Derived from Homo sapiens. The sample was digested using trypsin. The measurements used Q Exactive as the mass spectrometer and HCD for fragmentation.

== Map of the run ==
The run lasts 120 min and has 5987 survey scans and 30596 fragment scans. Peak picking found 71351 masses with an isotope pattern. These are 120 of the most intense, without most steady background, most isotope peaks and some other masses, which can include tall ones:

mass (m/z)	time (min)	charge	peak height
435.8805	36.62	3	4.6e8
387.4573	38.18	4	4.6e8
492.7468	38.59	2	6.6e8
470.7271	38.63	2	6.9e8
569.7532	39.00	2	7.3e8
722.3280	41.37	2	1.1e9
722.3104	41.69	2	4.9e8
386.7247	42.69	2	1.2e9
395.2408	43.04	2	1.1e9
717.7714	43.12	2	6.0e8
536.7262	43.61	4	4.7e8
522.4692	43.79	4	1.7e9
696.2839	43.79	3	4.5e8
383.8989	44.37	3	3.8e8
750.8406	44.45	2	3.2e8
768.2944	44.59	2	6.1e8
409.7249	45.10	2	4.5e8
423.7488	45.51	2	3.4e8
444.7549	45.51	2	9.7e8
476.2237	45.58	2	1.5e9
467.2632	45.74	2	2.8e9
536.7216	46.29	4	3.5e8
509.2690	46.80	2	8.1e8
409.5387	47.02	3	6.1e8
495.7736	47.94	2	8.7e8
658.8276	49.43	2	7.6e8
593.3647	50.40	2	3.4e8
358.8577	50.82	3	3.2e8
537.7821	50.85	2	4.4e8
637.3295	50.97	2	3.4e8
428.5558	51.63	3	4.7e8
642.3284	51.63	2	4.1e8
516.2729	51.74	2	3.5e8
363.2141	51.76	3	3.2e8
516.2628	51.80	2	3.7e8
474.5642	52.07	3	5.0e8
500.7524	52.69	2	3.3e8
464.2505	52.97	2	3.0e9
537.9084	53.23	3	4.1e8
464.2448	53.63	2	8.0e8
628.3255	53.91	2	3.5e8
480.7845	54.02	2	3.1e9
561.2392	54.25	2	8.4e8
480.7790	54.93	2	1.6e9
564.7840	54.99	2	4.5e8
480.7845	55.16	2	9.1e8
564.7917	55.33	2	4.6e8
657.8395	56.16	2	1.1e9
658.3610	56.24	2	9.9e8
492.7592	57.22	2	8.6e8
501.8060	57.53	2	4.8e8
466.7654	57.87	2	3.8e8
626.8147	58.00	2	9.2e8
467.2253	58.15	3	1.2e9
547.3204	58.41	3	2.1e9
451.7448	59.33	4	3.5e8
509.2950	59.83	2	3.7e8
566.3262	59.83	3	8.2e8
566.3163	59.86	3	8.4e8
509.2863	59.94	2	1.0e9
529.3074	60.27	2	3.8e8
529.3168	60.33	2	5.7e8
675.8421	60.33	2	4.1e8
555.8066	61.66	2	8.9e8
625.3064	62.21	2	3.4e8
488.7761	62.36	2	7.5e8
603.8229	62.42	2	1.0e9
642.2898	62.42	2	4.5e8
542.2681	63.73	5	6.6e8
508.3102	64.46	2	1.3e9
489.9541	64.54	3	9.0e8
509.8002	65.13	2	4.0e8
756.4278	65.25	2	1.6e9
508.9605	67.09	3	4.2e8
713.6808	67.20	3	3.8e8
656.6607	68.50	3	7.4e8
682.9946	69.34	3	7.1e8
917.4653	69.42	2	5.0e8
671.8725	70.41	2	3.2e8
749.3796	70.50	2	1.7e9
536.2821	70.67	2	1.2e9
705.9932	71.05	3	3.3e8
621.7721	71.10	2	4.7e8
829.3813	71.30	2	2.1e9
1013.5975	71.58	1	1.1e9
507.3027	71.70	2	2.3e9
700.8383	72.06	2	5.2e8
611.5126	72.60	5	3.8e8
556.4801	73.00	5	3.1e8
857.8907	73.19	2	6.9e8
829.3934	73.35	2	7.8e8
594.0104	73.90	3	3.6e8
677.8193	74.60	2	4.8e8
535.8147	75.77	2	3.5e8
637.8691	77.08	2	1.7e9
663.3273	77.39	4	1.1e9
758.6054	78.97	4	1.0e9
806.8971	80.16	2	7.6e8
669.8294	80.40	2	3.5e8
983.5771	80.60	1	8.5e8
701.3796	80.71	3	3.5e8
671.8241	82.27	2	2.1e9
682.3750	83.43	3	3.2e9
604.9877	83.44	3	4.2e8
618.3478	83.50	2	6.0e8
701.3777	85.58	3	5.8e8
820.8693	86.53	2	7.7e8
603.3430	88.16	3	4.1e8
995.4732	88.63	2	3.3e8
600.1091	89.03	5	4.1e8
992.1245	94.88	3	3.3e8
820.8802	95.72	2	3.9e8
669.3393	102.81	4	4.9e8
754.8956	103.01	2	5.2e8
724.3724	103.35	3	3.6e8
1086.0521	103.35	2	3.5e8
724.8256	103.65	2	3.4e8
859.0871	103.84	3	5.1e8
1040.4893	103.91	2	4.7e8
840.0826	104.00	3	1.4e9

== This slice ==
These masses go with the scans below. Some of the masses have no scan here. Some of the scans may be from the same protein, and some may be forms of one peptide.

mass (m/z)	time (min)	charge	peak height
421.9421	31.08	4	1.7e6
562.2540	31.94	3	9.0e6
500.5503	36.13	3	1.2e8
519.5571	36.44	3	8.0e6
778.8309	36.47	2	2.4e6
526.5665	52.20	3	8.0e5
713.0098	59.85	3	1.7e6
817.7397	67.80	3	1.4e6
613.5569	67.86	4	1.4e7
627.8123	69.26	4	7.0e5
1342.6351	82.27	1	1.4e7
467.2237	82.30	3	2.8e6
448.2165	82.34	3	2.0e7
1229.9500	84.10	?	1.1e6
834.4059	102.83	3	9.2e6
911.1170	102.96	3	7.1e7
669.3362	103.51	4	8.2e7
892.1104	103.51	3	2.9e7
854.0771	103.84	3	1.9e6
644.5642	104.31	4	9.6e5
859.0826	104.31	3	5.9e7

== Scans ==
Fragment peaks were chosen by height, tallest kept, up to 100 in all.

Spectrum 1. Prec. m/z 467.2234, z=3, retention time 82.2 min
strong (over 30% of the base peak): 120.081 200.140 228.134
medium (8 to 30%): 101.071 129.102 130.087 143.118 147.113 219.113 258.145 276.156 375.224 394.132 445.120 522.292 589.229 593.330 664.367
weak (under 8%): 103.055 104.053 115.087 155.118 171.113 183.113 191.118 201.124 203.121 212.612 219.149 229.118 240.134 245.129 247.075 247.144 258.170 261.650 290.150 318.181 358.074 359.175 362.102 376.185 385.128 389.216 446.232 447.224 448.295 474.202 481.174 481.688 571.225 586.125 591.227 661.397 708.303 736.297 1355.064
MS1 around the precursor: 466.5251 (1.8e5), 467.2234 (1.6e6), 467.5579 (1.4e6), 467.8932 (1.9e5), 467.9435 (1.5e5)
Leading candidate: (+57.02)-AVMDDFAAFVEK, probability 75%
Protein: Albumin (ALB, P02768), if the peptide is right
Marked peaks:
101.071 a1
104.053 imm(M)
120.081 imm(F)
129.102 y1-18
130.087 y1-17
147.113 y1
191.118 internal-FA-28
200.140 a2
201.124 internal-VE-28
219.113 internal-FA
219.149 internal-FV-28
228.134 b2
229.118 internal-VE
247.075 internal-MD
247.144 internal-FV
258.145 y2-18
261.650 y4^2
276.156 y2
290.150 internal-FAA
318.181 internal-AFV
359.175 b3
362.102 internal-MDD
375.224 y3
376.185 internal-FVE
389.216 internal-AAFV
447.224 internal-AFVE
474.202 b4
522.292 y4
589.229 b5
593.330 y5
664.367 y6
708.303 a6
736.297 b6

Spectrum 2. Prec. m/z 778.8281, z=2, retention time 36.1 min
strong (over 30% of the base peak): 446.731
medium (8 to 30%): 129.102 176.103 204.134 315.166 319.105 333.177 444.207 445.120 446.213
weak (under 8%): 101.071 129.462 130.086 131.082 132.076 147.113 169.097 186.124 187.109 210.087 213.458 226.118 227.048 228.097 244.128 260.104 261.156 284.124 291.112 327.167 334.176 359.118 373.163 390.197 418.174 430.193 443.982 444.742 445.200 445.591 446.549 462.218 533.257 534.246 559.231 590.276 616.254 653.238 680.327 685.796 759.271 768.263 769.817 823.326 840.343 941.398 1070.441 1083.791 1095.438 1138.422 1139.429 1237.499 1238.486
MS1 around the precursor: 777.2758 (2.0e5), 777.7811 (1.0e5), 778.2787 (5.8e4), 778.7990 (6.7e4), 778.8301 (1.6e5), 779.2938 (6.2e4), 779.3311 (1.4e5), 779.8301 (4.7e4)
Leading candidate: (+57.02)-ADDKETC(+57.02)FAEEGK, probability 60%; or ADD(+57.02)KETC(+57.02)FAEEGK, probability 10%
The site of the modification is ambiguous.
Protein: Albumin (ALB, P02768), if the peptide is right
Marked peaks (best match):
101.071 a1
129.102 y1-18
130.086 y1-17
147.113 y1
186.124 y2-18
187.109 y2-17
204.134 y2
315.166 y3-18
333.177 y3
359.118 b3
444.207 y4-18
462.218 y4
533.257 y5
616.254 b5
680.327 y6
769.817 prec-18^2
823.326 y7-17
840.343 y7
941.398 y8
1070.441 y9
1095.438 b9

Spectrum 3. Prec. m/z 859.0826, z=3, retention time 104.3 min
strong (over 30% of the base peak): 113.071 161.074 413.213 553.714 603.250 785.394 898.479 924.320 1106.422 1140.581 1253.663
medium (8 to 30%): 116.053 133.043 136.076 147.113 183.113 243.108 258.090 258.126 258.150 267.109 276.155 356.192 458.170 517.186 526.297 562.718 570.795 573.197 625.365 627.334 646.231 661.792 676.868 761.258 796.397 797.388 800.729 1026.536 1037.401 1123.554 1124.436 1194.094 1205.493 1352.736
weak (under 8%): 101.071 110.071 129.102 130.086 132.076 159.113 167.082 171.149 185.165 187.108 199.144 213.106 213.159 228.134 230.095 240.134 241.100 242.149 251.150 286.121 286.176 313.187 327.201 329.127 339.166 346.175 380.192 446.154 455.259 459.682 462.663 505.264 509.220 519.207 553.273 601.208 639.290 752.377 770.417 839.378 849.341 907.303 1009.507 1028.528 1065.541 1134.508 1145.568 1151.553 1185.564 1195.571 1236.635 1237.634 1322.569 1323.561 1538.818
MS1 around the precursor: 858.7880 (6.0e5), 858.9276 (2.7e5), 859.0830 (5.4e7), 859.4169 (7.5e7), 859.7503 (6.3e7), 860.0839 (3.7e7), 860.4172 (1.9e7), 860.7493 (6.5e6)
Leading candidate: M(+57.02)PC(+57.02)AEDYLSVVLNQLC(+57.02)VLHEK, probability 45%; or (+57.02)-MPC(+57.02)AEDYLSVVLNQLC(+57.02)VLHEK, probability 40%
The site of the modification is ambiguous.
Protein: Albumin (ALB, P02768)
Marked peaks (best match):
101.071 imm(Q)
110.071 imm(H)
129.102 y1-18
130.086 y1-17
133.043 imm(C(cam))
136.076 imm(Y)
147.113 y1
159.113 internal-SV-28
161.074 a1
171.149 internal-VV-28
185.165 internal-VL-28
187.108 internal-SV
199.144 internal-VV
213.159 internal-VL
228.134 internal-LN
230.095 internal-PC(+57.02)-28
242.149 internal-QL
243.108 internal-NQ
251.150 internal-LH
258.090 internal-PC(+57.02)
258.126 a2
267.109 internal-HE
276.155 y2
286.121 b2
286.176 internal-SVV
313.187 y5^2
327.201 internal-VLN
329.127 internal-PC(+57.02)A
356.192 internal-LNQ
380.192 internal-LHE
413.213 y3
446.154 b3
455.259 internal-VLNQ
458.170 internal-PC(+57.02)AE
505.264 y8-17^2
517.186 b4
526.297 y4
570.795 y9^2
573.197 internal-PC(+57.02)AED
625.365 y5
627.334 y10^2
646.231 b5
676.868 y11^2
761.258 b6
785.394 y6
796.397 y20^3
898.479 y7
924.320 b7
1009.507 y8-17
1026.536 y8
1037.401 b8
1065.541 y18^2
1106.422 b9-18
1123.554 y9-17
1124.436 b9
1140.581 y9
1145.568 y19^2
1185.564 y20-17^2
1194.094 y20^2
1205.493 b10-18
1236.635 y10-17
1237.634 y10-17 iso1
1253.663 y10
1322.569 b11
1323.561 b11 iso1
1352.736 y11
1538.818 y13

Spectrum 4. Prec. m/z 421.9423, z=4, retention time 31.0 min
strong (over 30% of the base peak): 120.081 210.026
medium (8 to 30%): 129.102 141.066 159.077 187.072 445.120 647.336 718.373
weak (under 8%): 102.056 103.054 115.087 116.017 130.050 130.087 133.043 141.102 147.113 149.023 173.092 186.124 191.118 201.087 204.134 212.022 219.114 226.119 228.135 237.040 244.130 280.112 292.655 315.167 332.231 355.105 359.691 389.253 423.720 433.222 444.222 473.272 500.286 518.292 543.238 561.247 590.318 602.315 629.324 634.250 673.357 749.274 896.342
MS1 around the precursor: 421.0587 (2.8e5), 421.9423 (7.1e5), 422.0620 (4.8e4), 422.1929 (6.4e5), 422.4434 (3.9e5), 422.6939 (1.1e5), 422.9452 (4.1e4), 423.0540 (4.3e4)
Leading candidate: ADDKETC(+57.02)FAEEGK(+57.02)K, probability 60%; or ADDKETC(+57.02)FAEE(+57.02)GKK, probability 15%
The site of the modification is ambiguous.
Protein: Albumin (ALB, P02768), if the peptide is right
Marked peaks (best match):
102.056 imm(E)
120.081 imm(F)
129.102 y1-18
130.087 y1-17
133.043 imm(C(cam))
147.113 y1
159.077 a2
187.072 b2
315.167 y5-18^2
332.231 y2
359.691 y6^2
389.253 y3
433.222 y7^2
500.286 y4-18
518.292 y4
629.324 y5-18
647.336 y5
718.373 y6

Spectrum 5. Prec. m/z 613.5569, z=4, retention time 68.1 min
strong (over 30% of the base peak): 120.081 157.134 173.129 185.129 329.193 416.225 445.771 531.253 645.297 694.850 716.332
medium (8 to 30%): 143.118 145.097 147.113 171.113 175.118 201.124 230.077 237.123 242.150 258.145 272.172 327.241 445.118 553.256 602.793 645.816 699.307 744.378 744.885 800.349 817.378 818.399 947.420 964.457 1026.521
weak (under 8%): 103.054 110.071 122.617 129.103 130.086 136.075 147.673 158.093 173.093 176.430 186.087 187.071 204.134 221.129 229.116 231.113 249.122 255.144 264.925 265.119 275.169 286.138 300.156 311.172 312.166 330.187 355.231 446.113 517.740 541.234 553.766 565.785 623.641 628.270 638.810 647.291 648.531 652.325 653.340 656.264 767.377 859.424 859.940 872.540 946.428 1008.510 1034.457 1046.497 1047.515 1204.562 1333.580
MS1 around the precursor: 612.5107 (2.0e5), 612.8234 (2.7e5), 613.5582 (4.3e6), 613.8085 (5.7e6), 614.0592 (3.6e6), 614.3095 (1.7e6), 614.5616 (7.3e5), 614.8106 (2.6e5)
Leading candidate: ALGISPFHEHAEVVFTANDSGPR, probability 99%
Protein: Transthyretin (TTR, P02766)
Marked peaks:
110.071 imm(H)
120.081 imm(F)
143.118 internal-LG-28
145.097 internal-TA-28
157.134 a2
158.093 y1-17
171.113 internal-LG
173.093 internal-TA
173.129 internal-IS-28
175.118 y1
185.129 b2
186.087 internal-AN
201.124 internal-IS
221.129 internal-FT-28
229.116 internal-EV
230.077 internal-ND
231.113 internal-FT-18
242.150 b3
249.122 internal-FT
255.144 y2-17
258.145 internal-GIS
272.172 y2
300.156 internal-AEV
312.166 y3-17
327.241 a4
329.193 y3
355.231 b4
416.225 y4
531.253 y5
628.270 y6-17
645.297 y6
694.850 b13^2
699.307 y7-17
716.332 y7
744.378 b14^2
744.885 b14^2 iso1
800.349 y8-17
817.378 y8
946.428 y9-18
947.420 y9-17
964.457 y9
1046.497 y10-17

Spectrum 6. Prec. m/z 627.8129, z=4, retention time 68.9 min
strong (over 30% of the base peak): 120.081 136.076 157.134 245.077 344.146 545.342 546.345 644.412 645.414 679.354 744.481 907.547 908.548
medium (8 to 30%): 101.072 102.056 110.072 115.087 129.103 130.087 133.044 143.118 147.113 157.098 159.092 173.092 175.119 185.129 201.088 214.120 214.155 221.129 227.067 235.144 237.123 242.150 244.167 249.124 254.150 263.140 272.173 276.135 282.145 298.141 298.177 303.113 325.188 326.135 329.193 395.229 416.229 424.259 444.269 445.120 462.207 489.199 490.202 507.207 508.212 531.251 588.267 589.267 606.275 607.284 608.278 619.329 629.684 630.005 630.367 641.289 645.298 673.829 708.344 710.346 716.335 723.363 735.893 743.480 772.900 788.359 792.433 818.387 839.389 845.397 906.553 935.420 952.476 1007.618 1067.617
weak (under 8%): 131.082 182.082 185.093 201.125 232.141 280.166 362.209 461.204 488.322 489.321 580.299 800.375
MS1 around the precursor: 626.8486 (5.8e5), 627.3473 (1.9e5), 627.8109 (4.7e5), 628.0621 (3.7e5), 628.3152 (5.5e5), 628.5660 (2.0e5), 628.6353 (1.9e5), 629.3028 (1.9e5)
Leading candidate: ALGISPFHEH(+57.02)AEVVFTANDSGPR, probability 30%; or ALGISPFH(+57.02)EHAEVVFTANDSGPR, probability 20%; or ALGISPFHEHAE(+57.02)VVFTANDSGPR, probability 15%; or ALGISPFHE(+57.02)HAEVVFTANDSGPR, probability 5%
The site of the modification is ambiguous.
Protein: Transthyretin (TTR, P02766), if the peptide is right
Marked peaks (best match):
102.056 imm(E)
110.072 imm(H)
120.081 imm(F)
157.134 a2
175.119 y1
185.129 b2
214.155 a3
242.150 b3
272.173 y2
280.166 internal-ISP-18
298.177 internal-ISP
329.193 y3
416.229 y4
424.259 b5-18
531.251 y5
645.298 y6
673.829 b12^2
716.335 y7
723.363 b13^2
772.900 b14^2

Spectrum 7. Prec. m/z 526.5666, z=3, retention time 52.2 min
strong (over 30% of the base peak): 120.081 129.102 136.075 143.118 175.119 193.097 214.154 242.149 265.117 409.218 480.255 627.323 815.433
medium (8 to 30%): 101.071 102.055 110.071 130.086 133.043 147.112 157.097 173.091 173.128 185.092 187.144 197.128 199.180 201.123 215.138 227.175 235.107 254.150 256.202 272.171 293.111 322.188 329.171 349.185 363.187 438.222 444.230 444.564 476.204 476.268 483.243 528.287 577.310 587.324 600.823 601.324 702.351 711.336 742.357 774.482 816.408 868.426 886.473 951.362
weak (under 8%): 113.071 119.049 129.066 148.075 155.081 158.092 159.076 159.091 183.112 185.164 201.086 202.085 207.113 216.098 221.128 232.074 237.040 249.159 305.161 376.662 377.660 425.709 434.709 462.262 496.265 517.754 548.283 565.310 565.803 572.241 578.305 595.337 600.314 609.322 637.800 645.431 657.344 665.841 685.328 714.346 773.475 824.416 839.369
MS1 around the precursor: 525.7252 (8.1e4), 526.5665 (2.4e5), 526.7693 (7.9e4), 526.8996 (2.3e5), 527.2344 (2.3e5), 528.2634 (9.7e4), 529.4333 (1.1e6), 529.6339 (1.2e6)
Leading candidate: (+57.02)-YKEENDDFASFR, probability 70%
Protein: Histidine-rich glycoprotein (HRG, P04196), if the peptide is right
Marked peaks:
102.055 imm(E)
120.081 imm(F)
136.075 imm(Y)
158.092 y1-17
175.119 y1
193.097 a1
305.161 y2-17
322.188 y2
349.185 b2
409.218 y3
480.255 y4
609.322 y5-18
627.323 y5
742.357 y6
839.369 y7-18
951.362 b7

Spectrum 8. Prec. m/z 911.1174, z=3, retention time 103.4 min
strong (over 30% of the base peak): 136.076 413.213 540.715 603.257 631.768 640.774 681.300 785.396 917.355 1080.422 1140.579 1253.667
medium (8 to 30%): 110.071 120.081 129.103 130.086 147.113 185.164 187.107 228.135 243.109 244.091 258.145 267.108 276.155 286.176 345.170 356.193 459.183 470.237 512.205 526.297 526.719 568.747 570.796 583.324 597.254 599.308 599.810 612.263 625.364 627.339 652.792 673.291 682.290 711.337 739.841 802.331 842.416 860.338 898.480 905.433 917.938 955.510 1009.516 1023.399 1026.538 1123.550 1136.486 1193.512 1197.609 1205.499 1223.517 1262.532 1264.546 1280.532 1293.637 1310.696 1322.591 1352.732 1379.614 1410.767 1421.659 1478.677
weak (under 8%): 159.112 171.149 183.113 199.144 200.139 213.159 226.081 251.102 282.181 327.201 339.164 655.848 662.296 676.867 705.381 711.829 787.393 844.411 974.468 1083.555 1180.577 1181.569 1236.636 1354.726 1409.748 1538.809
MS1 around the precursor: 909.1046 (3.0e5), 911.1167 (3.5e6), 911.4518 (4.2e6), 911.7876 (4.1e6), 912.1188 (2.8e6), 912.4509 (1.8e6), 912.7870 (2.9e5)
Leading candidate: (+57.02)-RMPC(+57.02)AEDYLSVVLNQLC(+57.02)VLHEK, probability 50%; or RM(+57.02)PC(+57.02)AEDYLSVVLNQLC(+57.02)VLHEK, probability 15%
The site of the modification is ambiguous.
Protein: Albumin (ALB, P02768), if the peptide is right
Marked peaks (best match):
110.071 imm(H)
129.103 y1-18
130.086 y1-17
136.076 imm(Y)
147.113 y1
159.112 internal-SV-28
171.149 internal-VV-28
185.164 internal-VL-28
187.107 internal-SV
199.144 internal-VV
200.139 internal-LN-28
213.159 internal-VL
228.135 internal-LN
243.109 internal-NQ
258.145 y2-18
267.108 internal-HE
276.155 y2
286.176 internal-SVV
327.201 internal-VLN
345.170 b2
356.193 internal-LNQ
413.213 y3
459.183 b7^2
526.297 y4
540.715 b8^2
570.796 y9^2
597.254 b9^2
625.364 y5
627.339 y10^2
631.768 b10-18^2
640.774 b10^2
673.291 b5
676.867 y11^2
681.300 b11-18^2
739.841 b12^2
785.396 y6
802.331 b6
898.480 y7
905.433 prec-17^3
917.355 b7
1009.516 y8-17
1026.538 y8
1080.422 b8
1123.550 y9-17
1140.579 y9
1193.512 b9
1236.636 y10-17
1253.667 y10
1262.532 b10-18
1280.532 b10
1352.732 y11
1379.614 b11
1478.677 b12

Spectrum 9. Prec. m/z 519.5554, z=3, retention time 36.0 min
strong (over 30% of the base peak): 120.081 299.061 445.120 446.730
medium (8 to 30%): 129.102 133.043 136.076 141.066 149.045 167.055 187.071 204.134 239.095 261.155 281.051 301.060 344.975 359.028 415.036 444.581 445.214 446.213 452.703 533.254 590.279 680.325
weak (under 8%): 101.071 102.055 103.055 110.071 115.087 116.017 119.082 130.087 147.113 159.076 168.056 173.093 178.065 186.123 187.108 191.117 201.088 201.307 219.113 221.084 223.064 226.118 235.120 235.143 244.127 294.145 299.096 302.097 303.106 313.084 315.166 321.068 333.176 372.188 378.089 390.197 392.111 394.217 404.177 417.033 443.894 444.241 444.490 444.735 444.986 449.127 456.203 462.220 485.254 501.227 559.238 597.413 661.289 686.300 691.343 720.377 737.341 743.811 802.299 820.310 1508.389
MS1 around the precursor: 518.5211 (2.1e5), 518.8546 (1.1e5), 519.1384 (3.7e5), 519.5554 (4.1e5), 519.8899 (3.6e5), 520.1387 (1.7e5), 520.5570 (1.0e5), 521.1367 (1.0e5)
Leading candidate: ADDKETC(+57.02)FAEE(+57.02)GK, probability 50%; or ADDKETC(+57.02)FAE(+57.02)EGK, probability 20%
The site of the modification is ambiguous.
Protein: Albumin (ALB, P02768), if the peptide is right
Marked peaks (best match):
102.055 imm(E)
120.081 imm(F)
129.102 y1-18
130.087 y1-17
133.043 imm(C(cam))
147.113 y1
159.076 a2
186.123 y2-18
187.071 b2
187.108 y2-17
204.134 y2
302.097 b3
372.188 y3-18
390.197 y3
501.227 y4-18
559.238 b5
590.279 y5
737.341 y6
802.299 b7-18
820.310 b7

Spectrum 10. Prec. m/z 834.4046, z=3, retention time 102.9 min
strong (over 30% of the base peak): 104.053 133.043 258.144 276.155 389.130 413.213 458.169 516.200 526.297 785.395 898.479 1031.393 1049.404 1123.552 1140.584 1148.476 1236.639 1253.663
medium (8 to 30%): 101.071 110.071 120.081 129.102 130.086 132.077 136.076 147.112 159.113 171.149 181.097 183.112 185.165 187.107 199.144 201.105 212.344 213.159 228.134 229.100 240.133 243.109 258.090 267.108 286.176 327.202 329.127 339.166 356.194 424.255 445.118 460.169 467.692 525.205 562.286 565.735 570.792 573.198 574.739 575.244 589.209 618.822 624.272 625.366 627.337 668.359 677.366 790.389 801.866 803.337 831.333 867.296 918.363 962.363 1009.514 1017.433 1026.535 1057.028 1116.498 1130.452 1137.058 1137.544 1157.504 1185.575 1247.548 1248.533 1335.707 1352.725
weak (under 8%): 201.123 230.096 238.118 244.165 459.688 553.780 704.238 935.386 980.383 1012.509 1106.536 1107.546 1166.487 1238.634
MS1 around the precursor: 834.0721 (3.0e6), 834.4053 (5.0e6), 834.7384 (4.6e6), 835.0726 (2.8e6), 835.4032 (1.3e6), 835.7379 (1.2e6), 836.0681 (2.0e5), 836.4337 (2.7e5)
Leading candidate: unassigned

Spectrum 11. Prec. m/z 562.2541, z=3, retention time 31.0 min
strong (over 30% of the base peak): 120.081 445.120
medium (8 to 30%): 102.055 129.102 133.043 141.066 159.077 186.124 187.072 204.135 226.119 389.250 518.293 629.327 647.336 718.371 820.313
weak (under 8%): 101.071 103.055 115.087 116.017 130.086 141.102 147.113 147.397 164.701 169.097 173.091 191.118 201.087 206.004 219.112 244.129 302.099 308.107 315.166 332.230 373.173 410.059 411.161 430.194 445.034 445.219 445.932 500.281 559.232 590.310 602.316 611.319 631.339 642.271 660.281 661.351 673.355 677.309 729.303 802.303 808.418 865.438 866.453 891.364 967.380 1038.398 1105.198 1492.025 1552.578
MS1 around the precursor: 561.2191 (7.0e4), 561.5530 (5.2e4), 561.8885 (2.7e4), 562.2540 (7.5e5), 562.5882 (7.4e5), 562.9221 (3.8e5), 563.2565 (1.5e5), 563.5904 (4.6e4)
Leading candidate: ADDKETC(+57.02)FAEEGK(+57.02)K, probability 55%; or ADDKETC(+57.02)FAEE(+57.02)GKK, probability 15%
The site of the modification is ambiguous.
Protein: Albumin (ALB, P02768), if the peptide is right
Marked peaks (best match):
102.055 imm(E)
120.081 imm(F)
129.102 y1-18
130.086 y1-17
133.043 imm(C(cam))
147.113 y1
159.077 a2
173.091 internal-AE-28
187.072 b2
191.118 internal-FA-28
201.087 internal-AE
219.112 internal-FA
244.129 internal-DK
302.099 b3
308.107 internal-C(+57.02)F
315.166 y5-18^2
332.230 y2
373.173 internal-DKE
389.250 y3
430.194 b4
500.281 y4-18
518.293 y4
559.232 b5
629.327 y5-18
642.271 b6-18
647.336 y5
660.281 b6
718.371 y6
802.303 b7-18
820.313 b7
865.438 y7
967.380 b8

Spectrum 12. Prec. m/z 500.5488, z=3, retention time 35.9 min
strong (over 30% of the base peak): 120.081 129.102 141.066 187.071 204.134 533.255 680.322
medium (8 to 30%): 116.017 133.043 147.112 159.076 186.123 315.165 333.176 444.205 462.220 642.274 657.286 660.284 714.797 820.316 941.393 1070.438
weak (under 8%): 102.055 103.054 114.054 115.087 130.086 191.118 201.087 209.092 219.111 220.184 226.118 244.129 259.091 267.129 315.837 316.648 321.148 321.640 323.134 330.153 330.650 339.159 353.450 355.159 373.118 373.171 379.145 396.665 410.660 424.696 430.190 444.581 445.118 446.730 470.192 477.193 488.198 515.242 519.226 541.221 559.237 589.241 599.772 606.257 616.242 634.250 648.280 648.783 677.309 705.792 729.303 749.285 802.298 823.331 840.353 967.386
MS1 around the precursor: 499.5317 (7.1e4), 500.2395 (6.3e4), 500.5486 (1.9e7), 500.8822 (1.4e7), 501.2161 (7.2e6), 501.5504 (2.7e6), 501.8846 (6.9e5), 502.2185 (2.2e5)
Leading candidate: ADDKETC(+57.02)FAEEGK, probability 99%
Protein: Albumin (ALB, P02768)
Marked peaks:
102.055 imm(E)
120.081 imm(F)
129.102 y1-18
130.086 y1-17
133.043 imm(C(cam))
147.112 y1
159.076 a2
186.123 y2-18
187.071 b2
191.118 internal-FA-28
201.087 internal-AE
204.134 y2
219.111 internal-FA
244.129 internal-DK
259.091 internal-EE
267.129 y5^2
315.165 y3-18
321.640 b6-18^2
330.650 b6^2
333.176 y3
355.159 internal-DKE-18
373.171 internal-DKE
379.145 internal-C(+57.02)FA
410.660 b7^2
430.190 b4
444.205 y4-18
462.220 y4
477.193 internal-FAEE
488.198 internal-DDKE
515.242 y5-18
519.226 internal-KETC(+57.02)
533.255 y5
541.221 b5-18
559.237 b5
599.772 y10^2
642.274 b6-18
648.280 y11-18^2
648.783 y11-17^2
657.286 y11^2
660.284 b6
680.322 y6
705.792 y12-18^2
714.797 y12^2
802.298 b7-18
820.316 b7
823.331 y7-17
840.353 y7
941.393 y8
967.386 b8
1070.438 y9

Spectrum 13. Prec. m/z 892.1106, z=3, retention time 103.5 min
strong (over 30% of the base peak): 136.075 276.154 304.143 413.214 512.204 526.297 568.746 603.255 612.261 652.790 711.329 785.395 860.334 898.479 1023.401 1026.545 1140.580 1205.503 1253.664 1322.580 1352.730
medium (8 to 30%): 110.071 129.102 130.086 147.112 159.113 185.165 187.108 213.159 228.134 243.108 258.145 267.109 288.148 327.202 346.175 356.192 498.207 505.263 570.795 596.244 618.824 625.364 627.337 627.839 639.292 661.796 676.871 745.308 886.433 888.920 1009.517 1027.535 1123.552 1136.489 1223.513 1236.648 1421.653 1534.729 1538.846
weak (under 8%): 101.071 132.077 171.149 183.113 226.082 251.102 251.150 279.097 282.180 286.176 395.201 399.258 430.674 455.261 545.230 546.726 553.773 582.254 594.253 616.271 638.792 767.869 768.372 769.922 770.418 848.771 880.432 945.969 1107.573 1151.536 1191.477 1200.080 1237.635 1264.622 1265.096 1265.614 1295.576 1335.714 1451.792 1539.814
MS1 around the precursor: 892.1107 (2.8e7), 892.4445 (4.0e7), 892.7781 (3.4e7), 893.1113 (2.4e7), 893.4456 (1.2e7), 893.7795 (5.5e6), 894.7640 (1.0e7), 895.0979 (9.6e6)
Leading candidate: RMPC(+57.02)AEDYLSVVLNQLC(+57.02)VLHEK, probability 99%
Protein: Albumin (ALB, P02768)
Marked peaks:
101.071 imm(Q)
110.071 imm(H)
129.102 y1-18
130.086 y1-17
136.075 imm(Y)
147.112 y1
159.113 internal-SV-28
185.165 internal-VL-28
187.108 internal-SV
213.159 internal-VL
228.134 internal-LN
243.108 internal-NQ
251.102 internal-DY-28
251.150 internal-LH
258.145 y2-18
267.109 internal-HE
276.154 y2
279.097 internal-DY
286.176 internal-SVV
288.148 b2
327.202 internal-VLN
356.192 internal-LNQ
395.201 y3-18
399.258 internal-LSVV
413.214 y3
430.674 b7^2
455.261 internal-VLNQ
505.263 y8-17^2
512.204 b8^2
526.297 y4
545.230 b4
568.746 b9^2
570.795 y9^2
603.255 b10-18^2
612.261 b10^2
616.271 b5
618.824 y10-17^2
625.364 y5
627.337 y10^2
627.839 y10^2 iso1
652.790 b11-18^2
661.796 b11^2
676.871 y11^2
711.329 b12^2
745.308 b6
767.869 b13^2
768.372 y6-17
769.922 y13^2
770.418 y13^2 iso1
785.395 y6
860.334 b7
886.433 prec-17^3
888.920 b15^2
898.479 y7
1009.517 y8-17
1023.401 b8
1026.545 y8
1123.552 y9-17
1136.489 b9
1140.580 y9
1200.080 b20^2
1205.503 b10-18
1223.513 b10
1236.648 y10-17
1253.664 y10
1322.580 b11
1335.714 y11-17
1352.730 y11
1421.653 b12
1451.792 y12
1534.729 b13
1538.846 y13

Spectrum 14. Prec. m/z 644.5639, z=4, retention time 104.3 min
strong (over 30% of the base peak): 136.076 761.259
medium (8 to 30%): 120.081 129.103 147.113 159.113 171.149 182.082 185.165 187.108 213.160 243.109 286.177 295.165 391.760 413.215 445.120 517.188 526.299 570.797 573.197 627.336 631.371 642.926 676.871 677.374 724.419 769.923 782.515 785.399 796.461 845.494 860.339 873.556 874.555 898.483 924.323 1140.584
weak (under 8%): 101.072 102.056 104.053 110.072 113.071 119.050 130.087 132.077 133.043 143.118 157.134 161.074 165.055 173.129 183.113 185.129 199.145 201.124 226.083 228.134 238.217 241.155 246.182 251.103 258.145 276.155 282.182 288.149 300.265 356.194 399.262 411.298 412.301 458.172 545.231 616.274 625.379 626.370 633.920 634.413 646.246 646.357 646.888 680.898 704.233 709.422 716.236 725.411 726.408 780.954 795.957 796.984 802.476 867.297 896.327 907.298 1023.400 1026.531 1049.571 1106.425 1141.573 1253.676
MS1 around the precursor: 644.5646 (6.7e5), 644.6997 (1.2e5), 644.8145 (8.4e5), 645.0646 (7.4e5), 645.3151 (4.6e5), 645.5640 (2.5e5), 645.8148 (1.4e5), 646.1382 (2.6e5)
Compared with scan 13, the neutral mass is about 99.08 Da lighter. The peaks in common include scan 13's y6, y7, y9, y9^2, y10, y10^2, y11^2 and y13^2. Moved by the same mass: that scan's b5 to 517.188 (b4 here), b7 to 761.259 (b6 here), b8 to 924.323 (b7 here).
Leading candidate: (+57.02)-MPC(+57.02)AEDYLSVVLNQLC(+57.02)VLHEK, probability 65%
Protein: Albumin (ALB, P02768), if the peptide is right
Marked peaks:
101.072 imm(Q)
102.056 imm(E)
104.053 imm(M)
110.072 imm(H)
129.103 y1-18
130.087 y1-17
133.043 imm(C(cam))
136.076 imm(Y)
147.113 y1
161.074 a1
258.145 y2-18
276.155 y2
286.177 internal-SVV
356.194 internal-LNQ
399.262 internal-LSVV
413.215 y3
458.172 internal-PC(+57.02)AE
517.188 b4
526.299 y4
570.797 y9^2
573.197 internal-PC(+57.02)AED
627.336 y10^2
676.871 y11^2
677.374 y11^2 iso1
726.408 y12^2
761.259 b6
769.923 y13^2
785.399 y6
896.327 a7
898.483 y7
924.323 b7
1106.425 b9-18
1140.584 y9
1253.676 y10

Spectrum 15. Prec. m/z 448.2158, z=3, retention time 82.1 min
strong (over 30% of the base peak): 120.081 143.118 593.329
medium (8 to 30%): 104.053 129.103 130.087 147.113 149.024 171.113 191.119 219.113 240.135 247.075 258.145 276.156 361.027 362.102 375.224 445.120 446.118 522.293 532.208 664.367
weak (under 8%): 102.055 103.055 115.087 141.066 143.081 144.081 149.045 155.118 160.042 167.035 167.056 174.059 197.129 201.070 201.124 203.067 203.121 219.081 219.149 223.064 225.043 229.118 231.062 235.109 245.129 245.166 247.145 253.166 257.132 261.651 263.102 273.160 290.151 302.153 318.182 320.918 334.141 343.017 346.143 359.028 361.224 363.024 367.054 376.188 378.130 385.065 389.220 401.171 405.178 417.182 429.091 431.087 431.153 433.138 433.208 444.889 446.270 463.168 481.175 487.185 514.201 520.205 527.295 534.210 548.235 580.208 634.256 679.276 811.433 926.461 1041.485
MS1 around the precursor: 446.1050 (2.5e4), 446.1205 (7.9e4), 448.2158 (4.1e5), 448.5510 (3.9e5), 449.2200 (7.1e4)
Leading candidate: AVMDDFAAFVEK, probability 99%
Protein: Albumin (ALB, P02768)
Marked peaks:
102.055 imm(E)
104.053 imm(M)
115.087 internal-AA-28
120.081 imm(F)
129.103 y1-18
130.087 y1-17
143.081 internal-AA
143.118 a2
147.113 y1
171.113 b2
191.119 internal-FA-28
201.124 internal-VE-28
203.067 internal-DD-28
219.081 internal-MD-28
219.113 internal-FA
219.149 internal-FV-28
229.118 internal-VE
231.062 internal-DD
235.109 internal-DF-28
247.075 internal-MD
247.145 internal-FV
258.145 y2-18
261.651 y4^2
263.102 internal-DF
276.156 y2
290.151 internal-FAA
302.153 b3
318.182 internal-AFV
334.141 internal-DFA
346.143 internal-VMD
362.102 internal-MDD
375.224 y3
376.188 internal-FVE
378.130 internal-DDF
389.220 internal-AAFV
405.178 internal-DFAA
417.182 b4
514.201 b5-18
522.293 y4
532.208 b5
593.329 y5
664.367 y6
679.276 b6
811.433 y7
926.461 y8
1041.485 y9

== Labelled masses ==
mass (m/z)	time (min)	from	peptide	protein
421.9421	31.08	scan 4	ADDKETC(+57.02)FAEEGK(+57.02)K (uncertain)	ALB, if the peptide is right
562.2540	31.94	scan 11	ADDKETC(+57.02)FAEEGK(+57.02)K (uncertain)	ALB, if the peptide is right
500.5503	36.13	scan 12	ADDKETC(+57.02)FAEEGK	ALB
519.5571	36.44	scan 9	ADDKETC(+57.02)FAEE(+57.02)GK (only a guess)	ALB, if the peptide is right
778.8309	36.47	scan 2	(+57.02)-ADDKETC(+57.02)FAEEGK (uncertain)	ALB, if the peptide is right
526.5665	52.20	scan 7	(+57.02)-YKEENDDFASFR (uncertain)	HRG, if the peptide is right
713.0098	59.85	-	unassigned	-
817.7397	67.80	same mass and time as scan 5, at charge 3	ALGISPFHEHAEVVFTANDSGPR	TTR
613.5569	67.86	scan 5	ALGISPFHEHAEVVFTANDSGPR	TTR
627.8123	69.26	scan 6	ALGISPFHEH(+57.02)AEVVFTANDSGPR (only a guess)	TTR, if the peptide is right
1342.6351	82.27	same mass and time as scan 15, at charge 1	AVMDDFAAFVEK	ALB
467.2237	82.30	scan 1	(+57.02)-AVMDDFAAFVEK (uncertain)	ALB, if the peptide is right
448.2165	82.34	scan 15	AVMDDFAAFVEK	ALB
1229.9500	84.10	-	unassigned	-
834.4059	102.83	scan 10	unassigned	-
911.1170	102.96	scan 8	(+57.02)-RMPC(+57.02)AEDYLSVVLNQLC(+57.02)VLHEK (only a guess)	ALB, if the peptide is right
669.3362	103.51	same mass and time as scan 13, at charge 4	RMPC(+57.02)AEDYLSVVLNQLC(+57.02)VLHEK	ALB
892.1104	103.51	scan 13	RMPC(+57.02)AEDYLSVVLNQLC(+57.02)VLHEK	ALB
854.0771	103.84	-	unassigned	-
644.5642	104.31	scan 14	(+57.02)-MPC(+57.02)AEDYLSVVLNQLC(+57.02)VLHEK (uncertain)	ALB, if the peptide is right
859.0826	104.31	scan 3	M(+57.02)PC(+57.02)AEDYLSVVLNQLC(+57.02)VLHEK (site uncertain)	ALB

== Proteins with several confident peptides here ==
- Scans 3, 12, 13 and 15: 4 peptides of Albumin (ALB, P02768). These scans cover residues 469-490, 570-581 and 585-597 of its 609 residues. Scans 1, 2, 4, 8, 9, 11 and 14 may belong here too.